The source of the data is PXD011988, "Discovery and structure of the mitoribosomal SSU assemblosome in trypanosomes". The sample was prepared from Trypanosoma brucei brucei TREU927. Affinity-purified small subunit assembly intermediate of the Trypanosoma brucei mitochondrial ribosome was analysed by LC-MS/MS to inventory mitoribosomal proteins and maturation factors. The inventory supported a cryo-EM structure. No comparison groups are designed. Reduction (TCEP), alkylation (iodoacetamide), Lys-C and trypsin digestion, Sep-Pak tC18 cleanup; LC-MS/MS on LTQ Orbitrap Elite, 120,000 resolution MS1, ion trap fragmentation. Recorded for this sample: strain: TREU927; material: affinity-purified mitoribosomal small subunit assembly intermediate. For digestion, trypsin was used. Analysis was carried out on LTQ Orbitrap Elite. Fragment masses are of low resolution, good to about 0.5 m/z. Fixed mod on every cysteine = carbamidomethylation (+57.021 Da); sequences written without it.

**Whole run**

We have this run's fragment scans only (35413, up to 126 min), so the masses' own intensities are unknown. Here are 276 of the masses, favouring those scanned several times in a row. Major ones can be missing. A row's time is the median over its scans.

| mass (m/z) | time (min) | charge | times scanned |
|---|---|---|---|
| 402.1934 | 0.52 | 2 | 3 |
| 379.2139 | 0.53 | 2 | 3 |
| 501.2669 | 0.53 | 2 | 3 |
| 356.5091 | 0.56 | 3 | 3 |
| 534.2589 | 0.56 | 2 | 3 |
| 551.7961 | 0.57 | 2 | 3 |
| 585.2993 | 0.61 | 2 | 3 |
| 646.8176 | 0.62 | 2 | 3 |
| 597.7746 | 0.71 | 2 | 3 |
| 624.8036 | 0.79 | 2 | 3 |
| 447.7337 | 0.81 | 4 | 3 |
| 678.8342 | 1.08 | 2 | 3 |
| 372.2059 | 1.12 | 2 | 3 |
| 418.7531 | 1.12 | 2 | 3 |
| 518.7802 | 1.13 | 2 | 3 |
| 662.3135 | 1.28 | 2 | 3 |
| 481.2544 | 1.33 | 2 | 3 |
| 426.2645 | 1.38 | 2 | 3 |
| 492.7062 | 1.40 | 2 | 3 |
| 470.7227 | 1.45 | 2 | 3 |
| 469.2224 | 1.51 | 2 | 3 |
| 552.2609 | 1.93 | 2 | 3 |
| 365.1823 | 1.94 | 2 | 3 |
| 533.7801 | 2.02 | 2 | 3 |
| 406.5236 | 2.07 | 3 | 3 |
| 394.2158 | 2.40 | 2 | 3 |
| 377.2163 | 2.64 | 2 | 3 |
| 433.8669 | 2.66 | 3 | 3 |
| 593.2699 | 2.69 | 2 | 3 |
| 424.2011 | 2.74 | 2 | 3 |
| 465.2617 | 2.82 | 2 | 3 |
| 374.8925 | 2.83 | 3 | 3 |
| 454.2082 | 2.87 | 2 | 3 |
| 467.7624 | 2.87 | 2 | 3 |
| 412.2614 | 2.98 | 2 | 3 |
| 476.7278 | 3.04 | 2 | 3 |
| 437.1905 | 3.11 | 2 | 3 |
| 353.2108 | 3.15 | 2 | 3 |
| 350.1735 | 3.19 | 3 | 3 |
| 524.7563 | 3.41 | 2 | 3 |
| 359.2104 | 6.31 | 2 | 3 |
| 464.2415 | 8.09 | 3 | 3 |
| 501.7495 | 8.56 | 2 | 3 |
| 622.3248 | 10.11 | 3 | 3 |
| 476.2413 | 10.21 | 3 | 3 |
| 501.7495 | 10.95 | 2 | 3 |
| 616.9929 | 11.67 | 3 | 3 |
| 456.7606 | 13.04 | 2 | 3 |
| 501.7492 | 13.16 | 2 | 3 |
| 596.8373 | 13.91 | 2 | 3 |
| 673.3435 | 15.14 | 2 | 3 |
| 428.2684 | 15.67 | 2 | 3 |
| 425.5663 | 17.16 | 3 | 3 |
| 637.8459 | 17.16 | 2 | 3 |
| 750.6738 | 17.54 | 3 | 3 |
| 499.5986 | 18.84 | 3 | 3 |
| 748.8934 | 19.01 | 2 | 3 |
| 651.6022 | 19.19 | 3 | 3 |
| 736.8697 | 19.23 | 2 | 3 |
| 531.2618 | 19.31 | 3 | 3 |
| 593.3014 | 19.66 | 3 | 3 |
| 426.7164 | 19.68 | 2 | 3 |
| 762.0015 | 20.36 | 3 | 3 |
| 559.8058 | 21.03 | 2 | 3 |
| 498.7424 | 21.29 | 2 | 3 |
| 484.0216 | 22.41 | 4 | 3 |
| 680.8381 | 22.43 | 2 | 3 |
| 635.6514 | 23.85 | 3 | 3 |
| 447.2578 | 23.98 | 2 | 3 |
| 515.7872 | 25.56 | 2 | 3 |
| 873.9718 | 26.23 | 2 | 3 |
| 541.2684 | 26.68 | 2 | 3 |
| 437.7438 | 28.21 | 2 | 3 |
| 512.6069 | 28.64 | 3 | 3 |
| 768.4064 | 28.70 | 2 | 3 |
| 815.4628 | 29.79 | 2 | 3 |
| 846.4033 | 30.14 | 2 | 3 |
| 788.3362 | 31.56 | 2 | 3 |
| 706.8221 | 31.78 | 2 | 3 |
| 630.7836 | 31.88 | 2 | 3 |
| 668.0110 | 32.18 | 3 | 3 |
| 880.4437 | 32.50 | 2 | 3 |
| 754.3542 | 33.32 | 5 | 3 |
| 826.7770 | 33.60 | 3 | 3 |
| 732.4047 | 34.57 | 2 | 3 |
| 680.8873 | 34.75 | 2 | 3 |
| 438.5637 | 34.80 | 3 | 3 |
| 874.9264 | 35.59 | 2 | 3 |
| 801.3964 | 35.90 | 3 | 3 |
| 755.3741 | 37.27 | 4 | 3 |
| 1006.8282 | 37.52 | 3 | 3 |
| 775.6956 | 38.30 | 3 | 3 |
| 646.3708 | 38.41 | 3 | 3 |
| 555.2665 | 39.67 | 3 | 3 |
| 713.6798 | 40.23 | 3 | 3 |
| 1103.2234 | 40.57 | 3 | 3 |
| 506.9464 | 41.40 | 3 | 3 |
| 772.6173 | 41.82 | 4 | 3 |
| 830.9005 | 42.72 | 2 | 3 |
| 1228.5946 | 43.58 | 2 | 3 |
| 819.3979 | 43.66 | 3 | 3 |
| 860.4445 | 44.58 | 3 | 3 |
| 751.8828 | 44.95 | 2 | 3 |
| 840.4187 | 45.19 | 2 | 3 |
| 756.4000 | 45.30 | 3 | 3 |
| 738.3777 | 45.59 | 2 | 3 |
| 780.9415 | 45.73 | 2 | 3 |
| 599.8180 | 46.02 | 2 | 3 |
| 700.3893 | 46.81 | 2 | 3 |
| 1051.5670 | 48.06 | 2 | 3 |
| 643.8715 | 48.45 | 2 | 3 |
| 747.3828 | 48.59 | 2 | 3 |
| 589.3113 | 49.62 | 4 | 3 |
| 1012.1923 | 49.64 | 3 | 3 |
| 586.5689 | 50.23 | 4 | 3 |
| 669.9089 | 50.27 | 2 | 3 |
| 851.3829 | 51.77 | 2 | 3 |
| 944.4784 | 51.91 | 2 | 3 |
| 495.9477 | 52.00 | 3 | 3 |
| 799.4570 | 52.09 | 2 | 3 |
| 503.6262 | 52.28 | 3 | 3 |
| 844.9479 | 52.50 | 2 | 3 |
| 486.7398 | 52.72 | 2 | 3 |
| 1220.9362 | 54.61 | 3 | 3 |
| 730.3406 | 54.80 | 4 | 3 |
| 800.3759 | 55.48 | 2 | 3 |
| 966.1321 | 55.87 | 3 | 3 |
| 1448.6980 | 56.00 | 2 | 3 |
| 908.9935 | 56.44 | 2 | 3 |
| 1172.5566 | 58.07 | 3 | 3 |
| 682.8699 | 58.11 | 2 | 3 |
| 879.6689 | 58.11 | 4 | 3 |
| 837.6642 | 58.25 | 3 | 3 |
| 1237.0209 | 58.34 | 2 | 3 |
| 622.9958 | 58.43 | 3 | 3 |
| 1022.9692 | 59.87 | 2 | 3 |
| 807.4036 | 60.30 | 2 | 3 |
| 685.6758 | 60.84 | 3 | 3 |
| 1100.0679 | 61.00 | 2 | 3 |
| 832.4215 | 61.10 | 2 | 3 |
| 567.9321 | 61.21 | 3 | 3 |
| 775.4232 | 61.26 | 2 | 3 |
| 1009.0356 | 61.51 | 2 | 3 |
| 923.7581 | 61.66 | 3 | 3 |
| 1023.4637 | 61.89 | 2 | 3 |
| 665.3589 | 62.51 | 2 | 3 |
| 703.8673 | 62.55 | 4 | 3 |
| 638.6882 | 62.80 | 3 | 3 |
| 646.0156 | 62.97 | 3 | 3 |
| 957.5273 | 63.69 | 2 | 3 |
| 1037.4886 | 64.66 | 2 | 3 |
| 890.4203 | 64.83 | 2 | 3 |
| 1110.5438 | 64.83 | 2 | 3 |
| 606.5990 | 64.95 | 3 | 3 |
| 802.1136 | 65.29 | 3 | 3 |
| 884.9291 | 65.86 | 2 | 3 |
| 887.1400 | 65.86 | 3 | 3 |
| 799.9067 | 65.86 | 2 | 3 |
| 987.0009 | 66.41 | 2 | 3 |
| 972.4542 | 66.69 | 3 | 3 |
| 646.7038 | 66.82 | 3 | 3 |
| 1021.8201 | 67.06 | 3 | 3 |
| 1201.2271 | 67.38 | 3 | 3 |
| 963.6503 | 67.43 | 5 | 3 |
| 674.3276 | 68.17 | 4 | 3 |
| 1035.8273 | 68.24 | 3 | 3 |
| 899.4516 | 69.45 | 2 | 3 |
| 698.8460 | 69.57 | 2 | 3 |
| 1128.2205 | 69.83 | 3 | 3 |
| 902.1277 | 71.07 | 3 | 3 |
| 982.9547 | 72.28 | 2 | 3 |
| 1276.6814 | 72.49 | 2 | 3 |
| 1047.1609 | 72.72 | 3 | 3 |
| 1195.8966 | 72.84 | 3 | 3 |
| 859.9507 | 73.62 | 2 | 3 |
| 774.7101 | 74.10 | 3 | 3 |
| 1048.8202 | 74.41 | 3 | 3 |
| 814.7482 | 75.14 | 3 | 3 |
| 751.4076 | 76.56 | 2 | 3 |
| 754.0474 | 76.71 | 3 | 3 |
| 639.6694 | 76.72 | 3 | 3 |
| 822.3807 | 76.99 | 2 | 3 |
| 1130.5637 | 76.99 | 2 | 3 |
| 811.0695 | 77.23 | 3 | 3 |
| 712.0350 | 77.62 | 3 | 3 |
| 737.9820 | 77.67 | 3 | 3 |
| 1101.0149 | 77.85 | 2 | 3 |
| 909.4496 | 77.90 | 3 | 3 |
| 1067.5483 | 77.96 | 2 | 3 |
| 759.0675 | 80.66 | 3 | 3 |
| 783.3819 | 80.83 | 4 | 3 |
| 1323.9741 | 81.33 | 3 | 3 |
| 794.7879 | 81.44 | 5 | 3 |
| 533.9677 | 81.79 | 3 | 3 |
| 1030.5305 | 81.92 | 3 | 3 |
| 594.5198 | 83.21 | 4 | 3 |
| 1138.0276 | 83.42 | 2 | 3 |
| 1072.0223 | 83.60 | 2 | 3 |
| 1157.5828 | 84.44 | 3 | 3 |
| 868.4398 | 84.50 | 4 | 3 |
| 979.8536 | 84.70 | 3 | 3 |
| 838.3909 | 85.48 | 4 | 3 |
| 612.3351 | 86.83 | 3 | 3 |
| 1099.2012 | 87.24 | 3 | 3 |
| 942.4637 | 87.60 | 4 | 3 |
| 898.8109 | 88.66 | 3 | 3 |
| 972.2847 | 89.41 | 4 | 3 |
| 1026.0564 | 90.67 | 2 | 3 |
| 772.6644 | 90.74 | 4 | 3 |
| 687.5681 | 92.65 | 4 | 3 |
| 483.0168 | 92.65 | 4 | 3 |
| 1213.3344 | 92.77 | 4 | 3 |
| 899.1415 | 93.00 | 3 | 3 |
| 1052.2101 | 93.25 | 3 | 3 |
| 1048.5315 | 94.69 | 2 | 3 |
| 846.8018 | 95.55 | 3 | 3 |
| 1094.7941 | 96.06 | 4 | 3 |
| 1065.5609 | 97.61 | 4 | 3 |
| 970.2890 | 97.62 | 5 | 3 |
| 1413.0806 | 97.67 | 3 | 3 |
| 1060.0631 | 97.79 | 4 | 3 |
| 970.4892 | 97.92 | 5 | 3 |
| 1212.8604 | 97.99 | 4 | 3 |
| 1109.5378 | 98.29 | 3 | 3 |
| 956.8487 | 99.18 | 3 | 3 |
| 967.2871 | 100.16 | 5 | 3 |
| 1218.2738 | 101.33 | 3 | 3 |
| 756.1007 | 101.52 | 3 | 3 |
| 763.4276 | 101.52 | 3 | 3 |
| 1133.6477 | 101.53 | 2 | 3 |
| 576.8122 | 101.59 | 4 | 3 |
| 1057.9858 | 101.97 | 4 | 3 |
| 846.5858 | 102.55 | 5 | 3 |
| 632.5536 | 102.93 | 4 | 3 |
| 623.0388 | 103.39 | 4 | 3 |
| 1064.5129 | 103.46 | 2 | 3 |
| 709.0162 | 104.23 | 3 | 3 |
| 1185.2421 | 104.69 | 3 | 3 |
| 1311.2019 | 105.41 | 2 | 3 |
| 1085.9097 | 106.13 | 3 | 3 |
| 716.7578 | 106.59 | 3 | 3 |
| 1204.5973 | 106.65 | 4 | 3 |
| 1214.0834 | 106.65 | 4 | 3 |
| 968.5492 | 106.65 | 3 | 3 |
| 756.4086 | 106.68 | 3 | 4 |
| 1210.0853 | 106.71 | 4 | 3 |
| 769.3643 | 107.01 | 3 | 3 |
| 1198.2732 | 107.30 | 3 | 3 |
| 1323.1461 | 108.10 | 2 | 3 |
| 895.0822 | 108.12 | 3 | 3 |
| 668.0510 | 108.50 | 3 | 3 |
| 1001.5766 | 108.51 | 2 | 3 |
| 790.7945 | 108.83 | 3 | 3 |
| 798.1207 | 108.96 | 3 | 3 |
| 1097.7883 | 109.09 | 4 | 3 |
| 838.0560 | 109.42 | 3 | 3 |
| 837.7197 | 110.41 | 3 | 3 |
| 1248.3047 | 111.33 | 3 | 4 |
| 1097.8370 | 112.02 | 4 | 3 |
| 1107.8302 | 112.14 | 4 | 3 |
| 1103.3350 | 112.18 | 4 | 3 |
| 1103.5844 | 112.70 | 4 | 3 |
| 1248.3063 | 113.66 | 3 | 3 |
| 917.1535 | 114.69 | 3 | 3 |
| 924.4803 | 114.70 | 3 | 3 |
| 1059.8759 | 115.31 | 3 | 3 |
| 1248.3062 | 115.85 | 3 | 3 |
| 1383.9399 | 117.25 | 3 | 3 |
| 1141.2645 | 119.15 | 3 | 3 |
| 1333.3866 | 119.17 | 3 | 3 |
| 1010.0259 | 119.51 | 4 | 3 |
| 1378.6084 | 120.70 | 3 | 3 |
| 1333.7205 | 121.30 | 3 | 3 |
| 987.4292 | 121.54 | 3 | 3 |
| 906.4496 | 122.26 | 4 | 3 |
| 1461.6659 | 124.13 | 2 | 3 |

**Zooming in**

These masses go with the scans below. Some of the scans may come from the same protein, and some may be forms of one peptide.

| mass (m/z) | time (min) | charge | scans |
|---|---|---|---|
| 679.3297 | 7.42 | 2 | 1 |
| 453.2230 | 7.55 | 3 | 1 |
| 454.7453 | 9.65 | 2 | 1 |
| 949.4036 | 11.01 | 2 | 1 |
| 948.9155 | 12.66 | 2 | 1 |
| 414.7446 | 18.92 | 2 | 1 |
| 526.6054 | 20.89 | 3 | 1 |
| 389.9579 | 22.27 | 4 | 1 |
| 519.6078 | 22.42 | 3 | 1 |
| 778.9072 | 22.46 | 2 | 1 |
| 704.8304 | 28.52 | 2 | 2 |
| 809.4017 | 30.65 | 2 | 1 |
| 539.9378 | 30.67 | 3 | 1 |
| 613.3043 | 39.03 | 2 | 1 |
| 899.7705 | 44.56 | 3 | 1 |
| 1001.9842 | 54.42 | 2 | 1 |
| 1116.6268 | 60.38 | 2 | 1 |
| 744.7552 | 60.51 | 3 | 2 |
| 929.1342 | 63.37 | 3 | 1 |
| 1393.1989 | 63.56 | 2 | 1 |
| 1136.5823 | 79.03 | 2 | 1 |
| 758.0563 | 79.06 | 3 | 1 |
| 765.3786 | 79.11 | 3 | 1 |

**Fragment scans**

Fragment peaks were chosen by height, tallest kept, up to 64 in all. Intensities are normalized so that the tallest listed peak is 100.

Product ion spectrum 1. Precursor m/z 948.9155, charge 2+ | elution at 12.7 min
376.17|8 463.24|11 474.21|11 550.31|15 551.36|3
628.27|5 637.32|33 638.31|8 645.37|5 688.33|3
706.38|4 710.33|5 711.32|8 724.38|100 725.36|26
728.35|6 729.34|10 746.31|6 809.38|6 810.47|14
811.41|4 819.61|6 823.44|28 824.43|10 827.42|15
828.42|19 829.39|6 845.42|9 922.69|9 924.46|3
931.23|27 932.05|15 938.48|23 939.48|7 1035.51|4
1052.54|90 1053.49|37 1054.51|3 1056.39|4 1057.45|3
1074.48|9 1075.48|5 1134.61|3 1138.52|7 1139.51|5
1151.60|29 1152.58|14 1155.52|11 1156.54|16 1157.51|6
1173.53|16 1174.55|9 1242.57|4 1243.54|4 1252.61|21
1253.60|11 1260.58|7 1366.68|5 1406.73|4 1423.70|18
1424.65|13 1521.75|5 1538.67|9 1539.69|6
Annotation: 376.17 y4, 463.24 y5 +S, 550.31 y6 +S, 637.32 y7 +S, 724.38 y8 +S, 823.44 y9 +V, 938.48 y10 +D, 1052.54 y11 +N, 1151.60 y12 +V, 1252.61 y13 +T, 1366.68 y14 +N, 1423.70 y15 +G, 1538.67 y16 +D, 819.61 y17++ +V, 474.21 b5, 645.37 b7 +GN, 746.31 b8 +T, 845.42 b9 +V, 1074.48 b11 +ND, 1173.53 b12 +V, 1260.58 b13 +S, 706.38 y8-H2O, 1035.51 y11-NH3, 1134.61 y12-NH3, 810.47 y17-H2O++, 628.27 b7-NH3, 728.35 b8-H2O, 729.34 b8-NH3, 827.42 b9-H2O, 828.42 b9-NH3, 1056.39 b11-H2O, 1155.52 b12-H2O, 1156.54 b12-NH3, 1242.57 b13-H2O, 1243.54 b13-NH3, 551.36 y6 13C, 638.31 y7 13C, 725.36 y8 13C, 824.43 y9 13C, 829.39 b9-NH3 13C, 939.48 y10 13C, 1053.49 y11 13C, 1075.48 b11 13C, 1152.58 y12 13C, 1157.51 b12-NH3 13C, 1174.55 b12 13C, 1253.60 y13 13C, 1424.65 y15 13C, 1539.69 y16 13C
Possible sequences:
1) SGDVDGNTVNDVSSSSGGSR - 99%
From: Uncharacterized protein (Tb05.28F8.800, Q57W22)

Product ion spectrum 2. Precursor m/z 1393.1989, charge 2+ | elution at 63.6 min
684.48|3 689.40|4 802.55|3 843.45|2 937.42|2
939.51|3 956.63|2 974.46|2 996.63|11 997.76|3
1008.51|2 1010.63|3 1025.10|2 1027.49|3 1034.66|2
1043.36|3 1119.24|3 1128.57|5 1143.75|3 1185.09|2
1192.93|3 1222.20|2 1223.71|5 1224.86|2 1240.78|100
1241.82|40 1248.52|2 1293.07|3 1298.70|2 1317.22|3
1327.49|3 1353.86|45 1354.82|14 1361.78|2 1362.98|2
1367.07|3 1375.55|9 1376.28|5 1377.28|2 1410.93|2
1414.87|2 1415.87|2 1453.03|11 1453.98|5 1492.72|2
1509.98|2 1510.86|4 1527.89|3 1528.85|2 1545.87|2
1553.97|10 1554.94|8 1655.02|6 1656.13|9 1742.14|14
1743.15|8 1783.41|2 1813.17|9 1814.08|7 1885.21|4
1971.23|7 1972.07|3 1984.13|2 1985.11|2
Annotation: 689.40 y5, 802.55 y6 +I, 939.51 y7 +H, 996.63 y8 +G, 1143.75 y9 +F, 1240.78 y10 +P, 1353.86 y11 +L, 1453.03 y12 +V, 1553.97 y13 +T, 1655.02 y14 +T, 1742.14 y15 +S, 1813.17 y16 +A, 1971.23 y18 +SA, 1043.36 y19++ +N, 1192.93 y22++ +EGL, 1545.87 b16, 1984.13 b20, 1223.71 y10-NH3, 1119.24 y21-H2O++, 684.48 b7-NH3, 956.63 b10-NH3, 1027.49 b11-NH3, 1414.87 b15-H2O, 1527.89 b16-H2O, 997.76 y8 13C, 1224.86 y10-NH3 13C, 1241.82 y10 13C, 1354.82 y11 13C, 1453.98 y12 13C, 1554.94 y13 13C, 1743.15 y15 13C, 1814.08 y16 13C, 1972.07 y18 13C, 1985.11 b20 13C
Possible sequences:
1) NSAEEGLNSAASTTVLPFGHIQCLLR - 99%
From: Uncharacterized protein (Tb05.28F8.800, Q57W22)

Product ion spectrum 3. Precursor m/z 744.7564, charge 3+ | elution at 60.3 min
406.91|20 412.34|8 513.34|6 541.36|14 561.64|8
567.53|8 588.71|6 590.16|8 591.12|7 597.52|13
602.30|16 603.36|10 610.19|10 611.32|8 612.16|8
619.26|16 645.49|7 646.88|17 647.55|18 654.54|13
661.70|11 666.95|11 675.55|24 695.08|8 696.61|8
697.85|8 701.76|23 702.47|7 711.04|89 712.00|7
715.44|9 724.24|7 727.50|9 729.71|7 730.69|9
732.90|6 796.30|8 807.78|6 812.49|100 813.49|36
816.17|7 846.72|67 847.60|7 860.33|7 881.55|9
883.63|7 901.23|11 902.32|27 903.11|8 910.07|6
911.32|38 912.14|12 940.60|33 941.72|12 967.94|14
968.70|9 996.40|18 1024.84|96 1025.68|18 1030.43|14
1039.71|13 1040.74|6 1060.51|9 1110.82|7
Annotation: 602.30 y5, 715.44 y6 +L, 812.49 y7 +P, 406.91 y7++, 883.63 y8 +A, 940.60 y9 +G, 1039.71 y10 +V, 1110.82 y11 +A, 846.72 y16++, 911.32 y17++ +E, 996.40 y19++ +GL, 1024.84 y20++ +G, 412.34 b5, 541.36 b6 +E, 597.52 b12++, 646.88 b13++ +V, 675.55 b14++ +G, 711.04 b15++ +A, 816.17 b17++ +PL, 513.34 a6, 813.49 y7 13C, 941.72 y9 13C, 1040.74 y10 13C
Possible sequences:
1) LAGGLEPTVHFAVGAPLSVLQR - 99%
From: Uncharacterized protein (Tb05.28F8.800, Q57W22)

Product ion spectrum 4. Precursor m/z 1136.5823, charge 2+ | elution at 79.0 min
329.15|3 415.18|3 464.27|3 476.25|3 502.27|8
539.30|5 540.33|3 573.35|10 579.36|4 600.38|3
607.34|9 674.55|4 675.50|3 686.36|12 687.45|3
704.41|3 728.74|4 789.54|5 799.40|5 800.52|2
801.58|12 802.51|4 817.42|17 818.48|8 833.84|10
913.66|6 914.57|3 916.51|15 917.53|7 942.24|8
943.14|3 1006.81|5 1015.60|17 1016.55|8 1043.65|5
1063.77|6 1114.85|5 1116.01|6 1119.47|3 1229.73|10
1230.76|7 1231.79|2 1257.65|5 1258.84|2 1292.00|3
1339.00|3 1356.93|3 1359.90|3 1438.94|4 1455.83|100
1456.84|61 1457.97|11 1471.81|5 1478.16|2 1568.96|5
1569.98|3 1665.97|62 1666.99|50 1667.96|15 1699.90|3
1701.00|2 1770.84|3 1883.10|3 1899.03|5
Annotation: 502.27 y5, 573.35 y6 +A, 801.58 y8 +DI, 916.51 y9 +D, 1015.60 y10 +V, 1229.73 y12 +TL, 1455.83 y14 +PE, 1568.96 y15 +L, 1665.97 y16 +P, 833.84 y16++, 913.66 y17++ +C, 1883.10 y18 +G, 942.24 y18++, 607.34 b5, 704.41 b6 +P, 817.42 b7 +L, 1043.65 b9 +PE, 1257.65 b11 +TL, 1471.81 b13 +VD, 1699.90 b15 +DI, 1770.84 b16 +A, 1899.03 b18 +GA, 686.36 b6-H2O, 799.40 b7-H2O, 579.36 a5, 789.54 a7, 687.45 b6-H2O 13C, 800.52 b7-H2O 13C, 802.51 y8 13C, 818.48 b7 13C, 917.53 y9 13C, 1016.55 y10 13C, 1230.76 y12 13C, 1258.84 b11 13C, 1456.84 y14 13C, 1569.98 y15 13C, 1666.99 y16 13C, 1701.00 b15 13C
Possible sequences:
1) FLEGCPLPETLVDDIAGANLK - 99%
From: Uncharacterized protein (Tb05.28F8.800, Q57W22)

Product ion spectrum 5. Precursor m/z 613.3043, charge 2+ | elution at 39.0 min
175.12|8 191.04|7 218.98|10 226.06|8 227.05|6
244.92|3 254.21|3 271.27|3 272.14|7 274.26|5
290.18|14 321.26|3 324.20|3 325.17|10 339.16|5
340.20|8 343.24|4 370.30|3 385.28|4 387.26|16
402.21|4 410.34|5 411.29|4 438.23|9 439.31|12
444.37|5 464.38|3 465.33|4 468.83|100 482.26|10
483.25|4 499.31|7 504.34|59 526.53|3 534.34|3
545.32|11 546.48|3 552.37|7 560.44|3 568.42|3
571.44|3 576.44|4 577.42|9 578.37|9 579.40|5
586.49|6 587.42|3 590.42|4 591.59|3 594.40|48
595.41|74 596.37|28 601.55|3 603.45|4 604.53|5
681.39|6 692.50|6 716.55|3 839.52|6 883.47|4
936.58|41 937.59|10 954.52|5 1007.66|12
Annotation: 175.12 y1 +R, 343.24 y3 +AP, 444.37 y4 +T, 545.32 y5 +T, 692.50 y6 +F, 839.52 y7 +F, 936.58 y8 +P, 468.83 y8++, 1007.66 y9 +A, 504.34 y9++, 218.98 b2 +SM, 290.18 b3 +A, 387.26 b4 +P, 534.34 b5 +F, 681.39 b6 +F, 883.47 b8 +TT, 954.52 b9 +A, 254.21 y2-H2O, 325.17 y3-H2O, 191.04 a2, 546.48 y5 13C, 937.59 y8 13C
Possible sequences:
1) SMAPFFTTAPR - 99%
From: Uncharacterized protein (Tb05.28F8.800, Q57W22)

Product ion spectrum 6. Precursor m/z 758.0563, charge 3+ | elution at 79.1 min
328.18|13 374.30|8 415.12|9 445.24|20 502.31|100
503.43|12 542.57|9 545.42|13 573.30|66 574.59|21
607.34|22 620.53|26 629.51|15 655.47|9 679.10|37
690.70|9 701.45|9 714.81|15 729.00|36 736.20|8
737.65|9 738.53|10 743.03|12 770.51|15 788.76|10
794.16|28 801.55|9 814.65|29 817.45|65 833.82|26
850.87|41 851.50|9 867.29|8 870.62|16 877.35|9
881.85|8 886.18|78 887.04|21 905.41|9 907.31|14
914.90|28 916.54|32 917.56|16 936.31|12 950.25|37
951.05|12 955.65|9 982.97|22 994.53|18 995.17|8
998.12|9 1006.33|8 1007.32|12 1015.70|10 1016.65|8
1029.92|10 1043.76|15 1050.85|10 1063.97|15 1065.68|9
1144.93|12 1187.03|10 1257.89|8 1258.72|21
Same neutral mass as scan 4, in a different charge state and at about the same time. The peaks in common include that scan's b7, b11, y5, y6, y8, y9, y10 and y16++.
Annotation: 374.30 y3 +NLK, 445.24 y4 +A, 502.31 y5 +G, 573.30 y6 +A, 801.55 y8 +DI, 916.54 y9 +D, 1015.70 y10 +V, 833.82 y16++, 607.34 b5, 817.45 b7 +PL, 1257.89 b11, 629.51 b11++, 679.10 b12++ +V, 736.20 b13++ +D, 794.16 b14++ +D, 850.87 b15++ +I, 886.18 b16++ +A, 950.25 b18++ +GA, 1007.32 b19++ +N, 1063.97 b20++ +L, 620.53 b11-H2O++, 503.43 y5 13C, 917.56 y9 13C, 1016.65 y10 13C
Possible sequences:
1) FLEGCPLPETLVDDIAGANLK - 99%
From: Uncharacterized protein (Tb05.28F8.800, Q57W22)

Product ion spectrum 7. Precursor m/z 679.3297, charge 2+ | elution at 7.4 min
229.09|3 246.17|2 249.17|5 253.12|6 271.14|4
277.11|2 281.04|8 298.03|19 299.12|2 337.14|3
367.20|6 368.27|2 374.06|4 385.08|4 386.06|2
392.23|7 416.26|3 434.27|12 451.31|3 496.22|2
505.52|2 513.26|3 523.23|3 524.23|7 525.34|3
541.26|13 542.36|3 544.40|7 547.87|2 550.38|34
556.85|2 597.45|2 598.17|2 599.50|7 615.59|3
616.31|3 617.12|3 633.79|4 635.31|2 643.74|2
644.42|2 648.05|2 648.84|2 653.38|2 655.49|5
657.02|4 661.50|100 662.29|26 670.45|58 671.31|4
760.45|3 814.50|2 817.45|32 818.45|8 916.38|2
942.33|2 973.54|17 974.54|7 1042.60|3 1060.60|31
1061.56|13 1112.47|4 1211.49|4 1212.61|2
Annotation: 246.17 y2 +VK, 416.26 y4 +GL, 544.40 y6 +GA, 760.45 y8 +SE, 817.45 y9 +G, 973.54 y11 +GV, 1060.60 y12 +S, 599.50 y13++ +H, 298.03 b2 +CH, 385.08 b3 +S, 541.26 b5 +GV, 598.17 b6 +G, 942.33 b10, 1112.47 b12 +GL, 1211.49 b13 +V, 229.09 y2-NH3, 1042.60 y12-H2O, 367.20 b3-H2O, 523.23 b5-H2O, 513.26 a5, 670.45 prec-H2O++, 368.27 b3-H2O 13C, 542.36 b5 13C, 818.45 y9 13C, 974.54 y11 13C, 1061.56 y12 13C, 1212.61 b13 13C
Possible sequences:
1) CHSGVGSEGAGLVK - 99%
From: Uncharacterized protein (Tb05.28F8.800, Q57W22)

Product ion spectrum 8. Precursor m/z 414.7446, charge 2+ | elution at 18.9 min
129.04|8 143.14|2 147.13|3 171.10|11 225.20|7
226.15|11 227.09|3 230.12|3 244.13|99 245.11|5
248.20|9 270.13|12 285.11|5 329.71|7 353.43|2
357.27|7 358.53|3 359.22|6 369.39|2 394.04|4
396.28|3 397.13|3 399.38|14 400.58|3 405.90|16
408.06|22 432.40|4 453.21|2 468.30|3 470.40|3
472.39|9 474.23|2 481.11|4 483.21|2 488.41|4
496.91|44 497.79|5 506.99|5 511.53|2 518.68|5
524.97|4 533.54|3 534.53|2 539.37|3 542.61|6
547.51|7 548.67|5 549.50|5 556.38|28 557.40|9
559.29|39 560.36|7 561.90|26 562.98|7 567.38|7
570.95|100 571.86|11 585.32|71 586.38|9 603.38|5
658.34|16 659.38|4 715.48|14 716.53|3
Annotation: 147.13 y1 +K, 244.13 y2 +P, 359.22 y3 +D, 472.39 y4 +L, 559.29 y5 +S, 658.34 y6 +V, 715.48 y7 +G, 171.10 b2 +LG, 270.13 b3 +V, 357.27 b4 +S, 470.40 b5 +L, 585.32 b6 +D, 129.04 y1-H2O, 226.15 y2-H2O, 567.38 b6-H2O, 143.14 a2, 405.90 prec-H2O++, 560.36 y5 13C, 586.38 b6 13C, 659.38 y6 13C, 716.53 y7 13C
Possible sequences:
1) LGVSLDPK - 99%
From: Uncharacterized protein (Tb05.28F8.800, Q57W22)

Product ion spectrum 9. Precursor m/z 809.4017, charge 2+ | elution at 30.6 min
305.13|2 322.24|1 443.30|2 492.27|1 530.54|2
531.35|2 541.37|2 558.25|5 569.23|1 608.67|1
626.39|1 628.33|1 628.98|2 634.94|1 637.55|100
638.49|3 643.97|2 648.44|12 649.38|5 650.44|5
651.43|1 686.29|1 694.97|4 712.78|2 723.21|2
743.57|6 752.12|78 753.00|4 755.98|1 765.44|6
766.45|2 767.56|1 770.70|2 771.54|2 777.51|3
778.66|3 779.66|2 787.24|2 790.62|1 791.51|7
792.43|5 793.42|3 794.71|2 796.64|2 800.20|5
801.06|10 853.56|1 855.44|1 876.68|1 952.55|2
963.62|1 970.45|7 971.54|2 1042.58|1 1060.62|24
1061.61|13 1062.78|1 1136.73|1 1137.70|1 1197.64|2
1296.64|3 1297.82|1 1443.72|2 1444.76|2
Annotation: 322.24 y2 +FR, 648.44 y6, 777.51 y7 +E, 1060.62 y10 +PSV, 637.55 y12++ +GR, 694.97 y13++ +D, 752.12 y14++ +N, 558.25 b5, 970.45 b9, 1197.64 b12 +GVA, 1296.64 b13 +V, 1443.72 b14 +F, 305.13 y2-NH3, 541.37 b5-NH3, 649.38 y6 13C, 971.54 b9 13C, 1061.61 y10 13C, 1297.82 b13 13C, 1444.76 b14 13C
Possible sequences:
1) DNDGRPSVEGVAVFR - 99%
From: Uncharacterized protein (Tb05.28F8.800, Q57W22)

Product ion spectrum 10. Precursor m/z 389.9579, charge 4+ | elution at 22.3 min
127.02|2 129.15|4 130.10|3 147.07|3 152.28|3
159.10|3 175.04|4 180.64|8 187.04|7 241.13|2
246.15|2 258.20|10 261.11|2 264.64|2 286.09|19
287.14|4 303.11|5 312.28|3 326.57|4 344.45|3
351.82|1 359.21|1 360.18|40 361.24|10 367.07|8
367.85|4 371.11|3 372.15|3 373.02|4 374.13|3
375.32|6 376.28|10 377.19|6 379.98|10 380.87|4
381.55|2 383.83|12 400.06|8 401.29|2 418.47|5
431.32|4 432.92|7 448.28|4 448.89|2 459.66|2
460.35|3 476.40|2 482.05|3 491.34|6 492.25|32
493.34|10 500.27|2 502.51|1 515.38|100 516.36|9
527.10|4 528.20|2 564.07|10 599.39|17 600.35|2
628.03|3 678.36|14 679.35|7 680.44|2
Annotation: 175.04 y1 +R, 246.15 y2 +A, 303.11 y3 +G, 360.18 y4 +G, 180.64 y4++, 431.32 y5 +A, 261.11 b2 +LF, 515.38 b8++, 564.07 b9++ +P, 376.28 b9+++, 599.39 b10++ +A, 400.06 b10+++, 286.09 y3-NH3, 361.24 y4 13C
Possible sequences:
1) LFFHHALYPAGGAR - 99%
From: Uncharacterized protein (Tb05.28F8.800, Q57W22)

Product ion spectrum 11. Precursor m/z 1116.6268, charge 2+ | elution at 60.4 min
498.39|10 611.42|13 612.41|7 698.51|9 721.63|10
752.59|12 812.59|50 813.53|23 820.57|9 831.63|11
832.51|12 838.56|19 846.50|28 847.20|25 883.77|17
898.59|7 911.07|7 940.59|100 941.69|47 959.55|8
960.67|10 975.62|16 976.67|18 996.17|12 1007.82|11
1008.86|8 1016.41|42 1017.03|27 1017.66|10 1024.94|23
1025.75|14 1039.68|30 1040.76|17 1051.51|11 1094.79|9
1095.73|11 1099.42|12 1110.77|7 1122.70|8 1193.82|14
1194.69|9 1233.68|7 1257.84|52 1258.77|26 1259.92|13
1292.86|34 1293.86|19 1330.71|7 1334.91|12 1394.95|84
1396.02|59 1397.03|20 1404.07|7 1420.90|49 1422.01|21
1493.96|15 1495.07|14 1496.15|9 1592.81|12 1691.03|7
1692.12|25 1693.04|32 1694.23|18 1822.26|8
The same neutral mass as scan 3, at another charge and at about the same time. Shared peaks include that scan's y8, y9, y10, y11, y16++, y17++, y19++ and y20++.
Annotation: 812.59 y7, 883.77 y8 +A, 940.59 y9 +G, 1039.68 y10 +V, 1110.77 y11 +A, 1257.84 y12 +F, 1394.95 y13 +H, 1493.96 y14 +V, 1692.12 y16 +PT, 846.50 y16++, 911.07 y17++ +E, 996.17 y19++ +GL, 1024.94 y20++ +G, 838.56 b9, 975.62 b10 +H, 1122.70 b11 +F, 1193.82 b12 +A, 1292.86 b13 +V, 1420.90 b15 +GA, 498.39 y4-NH3, 721.63 b8-H2O, 820.57 b9-H2O, 813.53 y7 13C, 941.69 y9 13C, 1040.76 y10 13C, 1194.69 b12 13C, 1258.77 y12 13C, 1293.86 b13 13C, 1396.02 y13 13C, 1422.01 b15 13C, 1495.07 y14 13C, 1693.04 y16 13C
Possible sequences:
1) LAGGLEPTVHFAVGAPLSVLQR - 99%
From: Uncharacterized protein (Tb05.28F8.800, Q57W22)

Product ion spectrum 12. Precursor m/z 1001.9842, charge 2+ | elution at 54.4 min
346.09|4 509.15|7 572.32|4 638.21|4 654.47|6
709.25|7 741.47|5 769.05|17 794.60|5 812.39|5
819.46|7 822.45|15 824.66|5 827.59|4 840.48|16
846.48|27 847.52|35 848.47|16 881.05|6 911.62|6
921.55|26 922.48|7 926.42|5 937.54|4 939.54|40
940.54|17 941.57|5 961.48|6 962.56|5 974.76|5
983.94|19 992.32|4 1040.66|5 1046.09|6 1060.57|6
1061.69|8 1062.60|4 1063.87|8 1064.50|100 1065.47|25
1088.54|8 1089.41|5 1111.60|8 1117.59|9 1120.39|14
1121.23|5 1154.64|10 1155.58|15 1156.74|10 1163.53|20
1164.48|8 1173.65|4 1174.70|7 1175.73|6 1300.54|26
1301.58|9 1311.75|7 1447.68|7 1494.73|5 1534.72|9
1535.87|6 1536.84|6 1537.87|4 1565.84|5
Annotation: 509.15 y4, 638.21 y5 +E, 709.25 y6 +A, 1064.50 y9 +PEE, 1163.53 y10 +V, 1300.54 y11 +H, 1447.68 y12 +F, 1534.72 y13 +S, 881.05 y15++ +LL, 937.54 y16++ +L, 840.48 b7, 939.54 b8 +V, 1494.73 b13, 1565.84 b14 +A, 822.45 b7-H2O, 921.55 b8-H2O, 812.39 a7, 911.62 a8, 922.48 b8-H2O 13C, 940.54 b8 13C, 1065.47 y9 13C, 1164.48 y10 13C, 1301.58 y11 13C, 1535.87 y13 13C
Possible sequences:
1) ELLLSFHVPEEAEAMCK - 99%
From: Uncharacterized protein (Tb05.28F8.800, Q57W22)

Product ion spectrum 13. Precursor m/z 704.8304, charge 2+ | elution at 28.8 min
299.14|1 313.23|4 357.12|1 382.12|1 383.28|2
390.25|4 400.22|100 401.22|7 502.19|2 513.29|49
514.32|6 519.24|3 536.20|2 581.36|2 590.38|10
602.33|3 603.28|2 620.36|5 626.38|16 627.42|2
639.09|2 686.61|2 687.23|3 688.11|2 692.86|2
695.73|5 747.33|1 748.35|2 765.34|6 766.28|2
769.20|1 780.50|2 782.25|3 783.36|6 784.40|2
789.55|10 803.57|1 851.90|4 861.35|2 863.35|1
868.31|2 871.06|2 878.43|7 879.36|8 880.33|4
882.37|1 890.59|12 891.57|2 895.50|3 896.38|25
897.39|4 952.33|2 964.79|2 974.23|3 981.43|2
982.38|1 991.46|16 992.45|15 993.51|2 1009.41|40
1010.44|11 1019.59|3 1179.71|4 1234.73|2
Annotation: 400.22 y3 +PQR, 513.29 y4 +L, 626.38 y5 +L, 789.55 y6 +Y, 890.59 y7 +T, 1019.59 y8 +E, 1179.71 y9 +C, 590.38 y9++, 390.25 b3 +NDC, 519.24 b4 +E, 620.36 b5 +T, 783.36 b6 +Y, 896.38 b7 +L, 1009.41 b8 +L, 602.33 b5-H2O, 765.34 b6-H2O, 878.43 b7-H2O, 879.36 b7-NH3, 991.46 b8-H2O, 981.43 a8, 401.22 y3 13C, 514.32 y4 13C, 627.42 y5 13C, 784.40 b6 13C, 880.33 b7-NH3 13C, 891.57 y7 13C, 897.39 b7 13C, 1010.44 b8 13C
Possible sequences:
1) NDCETYLLPQR - 99%
From: Uncharacterized protein (Tb05.28F8.800, Q57W22)

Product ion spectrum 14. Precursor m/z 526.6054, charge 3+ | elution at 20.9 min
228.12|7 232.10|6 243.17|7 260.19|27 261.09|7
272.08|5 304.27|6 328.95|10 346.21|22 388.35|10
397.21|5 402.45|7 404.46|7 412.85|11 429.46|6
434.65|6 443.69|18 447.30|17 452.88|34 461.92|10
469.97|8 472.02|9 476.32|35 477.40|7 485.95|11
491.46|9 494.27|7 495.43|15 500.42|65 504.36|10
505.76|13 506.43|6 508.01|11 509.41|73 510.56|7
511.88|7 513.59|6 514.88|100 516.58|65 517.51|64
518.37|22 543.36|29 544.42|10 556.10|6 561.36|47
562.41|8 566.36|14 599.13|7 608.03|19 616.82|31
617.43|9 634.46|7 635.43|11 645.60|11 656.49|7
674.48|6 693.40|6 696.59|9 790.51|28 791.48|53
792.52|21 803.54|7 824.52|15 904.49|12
Annotation: 232.10 y2 +GR, 346.21 y4 +GG, 447.30 y5 +T, 561.36 y6 +N, 674.48 y7 +I, 388.35 y8++ +T, 461.92 y9++ +F, 505.76 y10++ +S, 696.59 y13++ +REP, 803.54 b7, 402.45 b7++, 904.49 b8 +T, 452.88 b8++, 509.41 b9++ +I, 566.36 b10++ +N, 616.82 b11++ +T, 645.60 b12++ +G, 543.36 y6-H2O, 500.42 b9-H2O++, 608.03 b11-H2O++, 328.95 b6++ or y7-H2O++, 544.42 y6-H2O 13C, 562.41 y6 13C
Possible sequences:
1) SVREPSFTINTGGGR - 99%
From: Uncharacterized protein (Tb05.28F8.800, Q57W22)

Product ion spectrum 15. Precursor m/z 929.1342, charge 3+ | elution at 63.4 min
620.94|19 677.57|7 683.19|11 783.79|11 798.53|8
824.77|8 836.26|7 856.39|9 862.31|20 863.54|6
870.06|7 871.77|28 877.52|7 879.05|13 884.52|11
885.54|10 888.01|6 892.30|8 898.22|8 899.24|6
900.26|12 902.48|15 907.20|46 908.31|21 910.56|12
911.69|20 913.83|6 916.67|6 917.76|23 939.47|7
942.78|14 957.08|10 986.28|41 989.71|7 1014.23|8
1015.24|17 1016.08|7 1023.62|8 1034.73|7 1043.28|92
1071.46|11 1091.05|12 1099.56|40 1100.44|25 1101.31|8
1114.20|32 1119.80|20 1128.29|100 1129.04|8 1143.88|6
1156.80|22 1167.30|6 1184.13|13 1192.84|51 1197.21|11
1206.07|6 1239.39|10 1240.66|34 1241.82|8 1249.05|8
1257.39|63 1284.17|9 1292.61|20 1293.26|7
The same neutral mass as scan 2, at another charge and at about the same time. Recurring here: scan 2's y7, y10, y19++ and y22++.
Annotation: 939.47 y7, 1240.66 y10 +PFG, 620.94 y10++, 677.57 y11++ +L, 871.77 y15++, 907.20 y16++ +A, 942.78 y17++ +A, 986.28 y18++ +S, 1043.28 y19++ +N, 1099.56 y20++ +L, 1128.29 y21++ +G, 1192.84 y22++ +E, 1257.39 y23++ +E, 1292.61 y24++ +A, 902.48 b9, 1241.82 y10 13C
Possible sequences:
1) NSAEEGLNSAASTTVLPFGHIQCLLR - 99%
From: Uncharacterized protein (Tb05.28F8.800, Q57W22)

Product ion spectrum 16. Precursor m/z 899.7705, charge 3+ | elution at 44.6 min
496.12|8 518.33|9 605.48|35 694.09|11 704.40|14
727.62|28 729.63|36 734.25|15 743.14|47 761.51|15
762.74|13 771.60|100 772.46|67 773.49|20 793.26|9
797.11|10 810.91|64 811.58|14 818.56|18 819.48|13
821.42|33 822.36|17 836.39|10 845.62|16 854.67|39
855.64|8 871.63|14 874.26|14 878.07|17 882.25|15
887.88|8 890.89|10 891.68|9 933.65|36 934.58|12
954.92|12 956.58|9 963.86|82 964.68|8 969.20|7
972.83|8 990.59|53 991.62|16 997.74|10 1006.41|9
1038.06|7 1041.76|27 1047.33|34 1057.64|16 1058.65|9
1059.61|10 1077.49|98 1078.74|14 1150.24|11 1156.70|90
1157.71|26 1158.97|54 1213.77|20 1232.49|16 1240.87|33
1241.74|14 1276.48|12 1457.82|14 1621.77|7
Annotation: 518.33 y5, 605.48 y6 +S, 704.40 y7 +V, 761.51 y8 +G, 818.56 y9 +G, 933.65 y10 +N(+0.98), 990.59 y11 +G, 496.12 y11++, 743.14 y15++, 771.60 y16++ +G, 871.63 y18++ +TV, 963.86 y20++ +PS, 1041.76 y21++ +R, 1158.97 y23++ +YA, 1232.49 y24++ +F, 956.58 b8, 1057.64 b9 +T, 1156.70 b10 +V, 1213.77 b11 +G, 1457.82 b13 +PF, 729.63 b13++, 810.91 b14++ +Y, 854.67 b15++ +S, 969.20 b18++ +GN(+0.98)G, 997.74 b19++ +G, 1047.33 b20++ +V, 1240.87 b24++, 1276.48 b25++ +A, 1059.61 y12-H2O, 845.62 b15-H2O++, 874.26 b16-H2O++, 1038.06 b20-H2O++, 1077.49 y12 or y22++, 934.58 y10 13C, 991.62 y11 13C, 1058.65 b9 13C, 1157.71 b10 13C
Possible sequences:
1) AYFYARPSTVGPFYSGN(+0.98)GGVSSNVAK - 95%
From: Uncharacterized protein (Tb05.28F8.800, Q57W22)

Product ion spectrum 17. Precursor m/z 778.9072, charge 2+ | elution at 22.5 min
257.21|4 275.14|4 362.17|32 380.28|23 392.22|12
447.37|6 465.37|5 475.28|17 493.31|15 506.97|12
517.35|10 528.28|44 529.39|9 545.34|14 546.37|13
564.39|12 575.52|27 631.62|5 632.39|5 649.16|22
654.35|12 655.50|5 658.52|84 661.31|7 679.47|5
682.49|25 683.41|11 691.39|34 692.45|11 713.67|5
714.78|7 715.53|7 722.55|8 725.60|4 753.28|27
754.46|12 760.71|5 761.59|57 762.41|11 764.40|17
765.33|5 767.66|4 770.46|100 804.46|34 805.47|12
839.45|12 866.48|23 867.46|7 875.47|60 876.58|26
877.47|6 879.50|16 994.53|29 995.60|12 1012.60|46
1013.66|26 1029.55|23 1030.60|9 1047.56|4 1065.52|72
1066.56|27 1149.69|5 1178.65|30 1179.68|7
Annotation: 528.28 y6, 691.39 y7 +Y, 804.46 y8 +L, 875.47 y9 +A, 1012.60 y10 +H, 506.97 y10++, 1149.69 y11 +H, 575.52 y11++, 722.55 y13++ +FF, 545.34 b4, 682.49 b5 +H, 753.28 b6 +A, 866.48 b7 +L, 1029.55 b8 +Y, 994.53 y10-H2O, 380.28 a3, 517.35 a4, 654.35 a5, 529.39 y6 13C, 683.41 b5 13C, 692.45 y7 13C, 754.46 b6 13C, 805.47 y8 13C, 867.46 b7 13C, 876.58 y9 13C, 995.60 y10-H2O 13C, 1013.66 y10 13C, 1030.60 b8 13C
Possible sequences:
1) LFFHHALYPAGGAR - 99%
From: Uncharacterized protein (Tb05.28F8.800, Q57W22)

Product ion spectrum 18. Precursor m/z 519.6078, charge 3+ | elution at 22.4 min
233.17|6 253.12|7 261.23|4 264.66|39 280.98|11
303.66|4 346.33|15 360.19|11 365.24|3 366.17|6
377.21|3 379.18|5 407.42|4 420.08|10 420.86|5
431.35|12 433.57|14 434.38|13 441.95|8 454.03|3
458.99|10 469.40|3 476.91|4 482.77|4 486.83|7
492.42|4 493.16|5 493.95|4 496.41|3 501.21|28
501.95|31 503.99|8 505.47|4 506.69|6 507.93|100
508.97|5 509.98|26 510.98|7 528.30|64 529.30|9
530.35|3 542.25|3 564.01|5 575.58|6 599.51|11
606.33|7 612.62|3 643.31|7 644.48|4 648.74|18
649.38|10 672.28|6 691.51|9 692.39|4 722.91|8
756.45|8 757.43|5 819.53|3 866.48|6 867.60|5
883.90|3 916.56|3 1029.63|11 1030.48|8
Same neutral mass as scan 10, at another charge and at about the same time. Shared peaks include scan 10's b2, b9++, b10++, y4 and y5.
Annotation: 360.19 y4, 431.35 y5 +A, 528.30 y6 +P, 264.66 y6++, 691.51 y7 +Y, 346.33 y7++, 575.58 y11++, 648.74 y12++ +F, 261.23 b2 +LF, 866.48 b7, 1029.63 b8 +Y, 564.01 b9++ +P, 599.51 b10++ +A, 233.17 a2, 529.30 y6 13C, 692.39 y7 13C, 1030.48 b8 13C
Possible sequences:
1) LFFHHALYPAGGAR - 99%
From: Uncharacterized protein (Tb05.28F8.800, Q57W22)

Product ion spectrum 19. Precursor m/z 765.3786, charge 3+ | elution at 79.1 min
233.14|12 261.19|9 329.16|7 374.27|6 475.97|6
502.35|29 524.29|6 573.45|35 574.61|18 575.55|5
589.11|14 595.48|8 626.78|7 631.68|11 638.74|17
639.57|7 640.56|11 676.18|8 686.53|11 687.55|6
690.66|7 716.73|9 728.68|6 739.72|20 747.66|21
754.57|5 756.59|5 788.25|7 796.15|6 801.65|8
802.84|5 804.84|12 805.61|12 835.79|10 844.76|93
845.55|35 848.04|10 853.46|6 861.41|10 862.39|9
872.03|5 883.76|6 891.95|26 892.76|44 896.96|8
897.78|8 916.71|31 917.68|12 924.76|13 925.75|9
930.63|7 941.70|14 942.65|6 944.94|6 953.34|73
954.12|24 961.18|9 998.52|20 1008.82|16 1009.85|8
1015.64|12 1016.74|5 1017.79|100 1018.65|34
Annotation: nothing assigned
Possible sequences: unidentified

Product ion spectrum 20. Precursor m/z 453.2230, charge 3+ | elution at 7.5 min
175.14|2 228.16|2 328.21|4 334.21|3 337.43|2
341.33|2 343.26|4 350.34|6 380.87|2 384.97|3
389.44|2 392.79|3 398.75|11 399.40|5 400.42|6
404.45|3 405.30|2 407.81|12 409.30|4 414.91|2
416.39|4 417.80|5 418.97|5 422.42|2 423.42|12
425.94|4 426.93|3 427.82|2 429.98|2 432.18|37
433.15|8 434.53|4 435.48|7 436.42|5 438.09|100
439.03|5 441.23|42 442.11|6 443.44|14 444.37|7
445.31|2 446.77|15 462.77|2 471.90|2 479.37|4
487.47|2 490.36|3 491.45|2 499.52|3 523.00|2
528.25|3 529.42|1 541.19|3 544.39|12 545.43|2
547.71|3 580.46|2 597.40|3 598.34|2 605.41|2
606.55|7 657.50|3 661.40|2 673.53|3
Same neutral mass as scan 7, in a different charge state and at about the same time. The peaks in common include that scan's b5, y4 and y6.
Annotation: 416.39 y4, 544.39 y6 +GA, 673.53 y7 +E, 541.19 b5, 407.81 b8++ +GSE, 398.75 b8-H2O++, 545.43 y6 13C
Possible sequences:
1) CHSGVGSEGAGLVK - 99%
From: Uncharacterized protein (Tb05.28F8.800, Q57W22)

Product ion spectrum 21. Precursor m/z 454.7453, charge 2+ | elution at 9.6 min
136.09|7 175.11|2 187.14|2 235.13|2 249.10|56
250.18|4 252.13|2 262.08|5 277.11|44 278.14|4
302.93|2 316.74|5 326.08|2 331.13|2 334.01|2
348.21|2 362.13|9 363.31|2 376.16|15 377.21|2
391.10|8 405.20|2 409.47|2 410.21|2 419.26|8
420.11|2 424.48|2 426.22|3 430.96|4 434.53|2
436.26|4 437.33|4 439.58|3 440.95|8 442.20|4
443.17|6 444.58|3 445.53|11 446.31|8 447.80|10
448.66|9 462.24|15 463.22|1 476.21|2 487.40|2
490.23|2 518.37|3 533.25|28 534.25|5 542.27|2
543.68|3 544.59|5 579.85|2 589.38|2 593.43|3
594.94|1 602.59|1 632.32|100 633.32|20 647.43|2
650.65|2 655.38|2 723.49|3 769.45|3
Annotation: 175.11 y1 +R, 262.08 y2 +S, 391.10 y3 +E, 462.24 y4 +A, 533.25 y5 +A, 632.32 y6 +V, 316.74 y6++, 277.11 b2 +YI, 376.16 b3 +V, 518.37 b5 +AA, 249.10 a2, 419.26 a4, 445.53 prec-H2O++, 377.21 b3 13C, 463.22 y4 13C, 534.25 y5 13C, 633.32 y6 13C
Possible sequences:
1) YIVAAESR - 99%
From: Uncharacterized protein (Tb05.28F8.800, Q57W22)

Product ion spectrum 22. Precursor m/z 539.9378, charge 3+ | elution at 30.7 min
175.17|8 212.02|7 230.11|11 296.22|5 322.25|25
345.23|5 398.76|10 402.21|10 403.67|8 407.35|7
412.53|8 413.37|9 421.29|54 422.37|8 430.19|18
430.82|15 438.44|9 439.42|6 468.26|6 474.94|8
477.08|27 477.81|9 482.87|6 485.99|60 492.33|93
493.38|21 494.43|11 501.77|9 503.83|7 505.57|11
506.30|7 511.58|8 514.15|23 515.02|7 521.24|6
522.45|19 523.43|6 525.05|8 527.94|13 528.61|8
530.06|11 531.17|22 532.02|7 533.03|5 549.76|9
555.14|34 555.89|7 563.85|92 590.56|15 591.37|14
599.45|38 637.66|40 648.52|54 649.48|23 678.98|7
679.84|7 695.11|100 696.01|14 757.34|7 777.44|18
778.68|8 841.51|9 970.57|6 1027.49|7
The same neutral mass as scan 9, at another charge and at about the same time. The peaks in common include that scan's b9, y2, y6, y7, y12++ and y13++.
Annotation: 175.17 y1 +R, 322.25 y2 +F, 421.29 y3 +V, 492.33 y4 +A, 591.37 y5 +V, 296.22 y5++, 648.52 y6 +G, 777.44 y7 +E, 531.17 y10++ +PSV, 637.66 y12++ +GR, 695.11 y13++ +D, 501.77 y14+++ +N, 230.11 b2 +DN, 345.23 b3 +D, 402.21 b4 +G, 841.51 b8, 970.57 b9 +E, 485.99 b9++, 1027.49 b10 +G, 514.15 b10++, 563.85 b11++ +V, 599.45 b12++ +A, 212.02 b2-H2O, 422.37 y3 13C, 493.38 y4 13C, 649.48 y6 13C
Possible sequences:
1) DNDGRPSVEGVAVFR - 99%
From: Uncharacterized protein (Tb05.28F8.800, Q57W22)

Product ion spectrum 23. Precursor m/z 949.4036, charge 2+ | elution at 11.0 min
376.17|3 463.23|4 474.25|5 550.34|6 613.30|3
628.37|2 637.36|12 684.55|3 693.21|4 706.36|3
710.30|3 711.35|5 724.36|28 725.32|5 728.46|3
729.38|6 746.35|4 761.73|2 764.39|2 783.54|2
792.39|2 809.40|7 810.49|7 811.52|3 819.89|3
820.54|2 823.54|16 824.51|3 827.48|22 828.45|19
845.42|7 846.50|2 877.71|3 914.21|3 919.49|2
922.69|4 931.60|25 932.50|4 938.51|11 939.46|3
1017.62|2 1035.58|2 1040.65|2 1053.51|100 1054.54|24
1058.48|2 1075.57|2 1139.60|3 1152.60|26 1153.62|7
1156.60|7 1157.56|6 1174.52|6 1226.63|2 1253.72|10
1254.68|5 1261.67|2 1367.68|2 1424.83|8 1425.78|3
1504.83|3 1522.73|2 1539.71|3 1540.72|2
Relative to scan 1, the neutral mass is about 0.98 Da heavier. Shared peaks include that scan's y4, y5, y6, y7, y8, y9, y10 and y17++.
Annotation: 376.17 y4, 463.23 y5 +S, 550.34 y6 +S, 637.36 y7 +S, 724.36 y8 +S, 823.54 y9 +V, 938.51 y10 +D, 1053.51 y11 +N(+0.98), 1152.60 y12 +V, 1253.72 y13 +T, 1367.68 y14 +N, 684.55 y14++, 1424.83 y15 +G, 1539.71 y16 +D, 819.89 y17++ +V, 474.25 b5, 746.35 b8 +GNT, 845.42 b9 +V, 1075.57 b11 +N(+0.98)D, 1174.52 b12 +V, 1261.67 b13 +S, 706.36 y8-H2O, 1035.58 y11-H2O, 628.37 b7-NH3, 728.46 b8-H2O, 729.38 b8-NH3, 827.48 b9-H2O, 1058.48 b11-NH3, 1156.60 b12-H2O, 725.32 y8 13C, 824.51 y9 13C, 846.50 b9 13C, 939.46 y10 13C, 1054.54 y11 13C, 1153.62 y12 13C, 1254.68 y13 13C, 1425.78 y15 13C, 1540.72 y16 13C
Possible sequences:
1) SGDVDGNTVN(+0.98)DVSSSSGGSR - 95%
From: Uncharacterized protein (Tb05.28F8.800, Q57W22)

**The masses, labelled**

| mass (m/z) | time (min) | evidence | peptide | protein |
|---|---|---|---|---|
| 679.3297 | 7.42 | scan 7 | CHSGVGSEGAGLVK | Tb05.28F8.800 |
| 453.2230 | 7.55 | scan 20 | CHSGVGSEGAGLVK | Tb05.28F8.800 |
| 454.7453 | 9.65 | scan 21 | YIVAAESR | Tb05.28F8.800 |
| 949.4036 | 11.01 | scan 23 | SGDVDGNTVN(+0.98)DVSSSSGGSR | Tb05.28F8.800 |
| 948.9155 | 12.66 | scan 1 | SGDVDGNTVNDVSSSSGGSR | Tb05.28F8.800 |
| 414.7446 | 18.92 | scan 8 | LGVSLDPK | Tb05.28F8.800 |
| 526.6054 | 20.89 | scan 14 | SVREPSFTINTGGGR | Tb05.28F8.800 |
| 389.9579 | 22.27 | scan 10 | LFFHHALYPAGGAR | Tb05.28F8.800 |
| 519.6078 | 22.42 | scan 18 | LFFHHALYPAGGAR | Tb05.28F8.800 |
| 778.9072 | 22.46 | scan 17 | LFFHHALYPAGGAR | Tb05.28F8.800 |
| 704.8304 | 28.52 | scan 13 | NDCETYLLPQR | Tb05.28F8.800 |
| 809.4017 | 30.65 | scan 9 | DNDGRPSVEGVAVFR | Tb05.28F8.800 |
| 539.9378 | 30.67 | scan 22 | DNDGRPSVEGVAVFR | Tb05.28F8.800 |
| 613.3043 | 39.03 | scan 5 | SMAPFFTTAPR | Tb05.28F8.800 |
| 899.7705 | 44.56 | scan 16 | AYFYARPSTVGPFYSGN(+0.98)GGVSSNVAK | Tb05.28F8.800 |
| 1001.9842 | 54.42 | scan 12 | ELLLSFHVPEEAEAMCK | Tb05.28F8.800 |
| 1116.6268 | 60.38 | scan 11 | LAGGLEPTVHFAVGAPLSVLQR | Tb05.28F8.800 |
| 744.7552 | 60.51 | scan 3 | LAGGLEPTVHFAVGAPLSVLQR | Tb05.28F8.800 |
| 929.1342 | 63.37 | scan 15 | NSAEEGLNSAASTTVLPFGHIQCLLR | Tb05.28F8.800 |
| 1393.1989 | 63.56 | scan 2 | NSAEEGLNSAASTTVLPFGHIQCLLR | Tb05.28F8.800 |
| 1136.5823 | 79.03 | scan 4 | FLEGCPLPETLVDDIAGANLK | Tb05.28F8.800 |
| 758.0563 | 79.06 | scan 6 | FLEGCPLPETLVDDIAGANLK | Tb05.28F8.800 |
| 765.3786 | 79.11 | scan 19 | no label | - |

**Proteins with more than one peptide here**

- Scans 1, 2, 3, 4, 5, 6, 7, 8, 9, 10, 11, 12, 13, 14, 15, 16, 17, 18, 20, 21, 22 and 23: 14 peptides of Uncharacterized protein (Tb05.28F8.800, Q57W22). These scans cover residues 22-61, 65-78, 91-105, 122-161, 293-329, 341-366, 420-427, 455-474 and 490-517 of its 726 residues.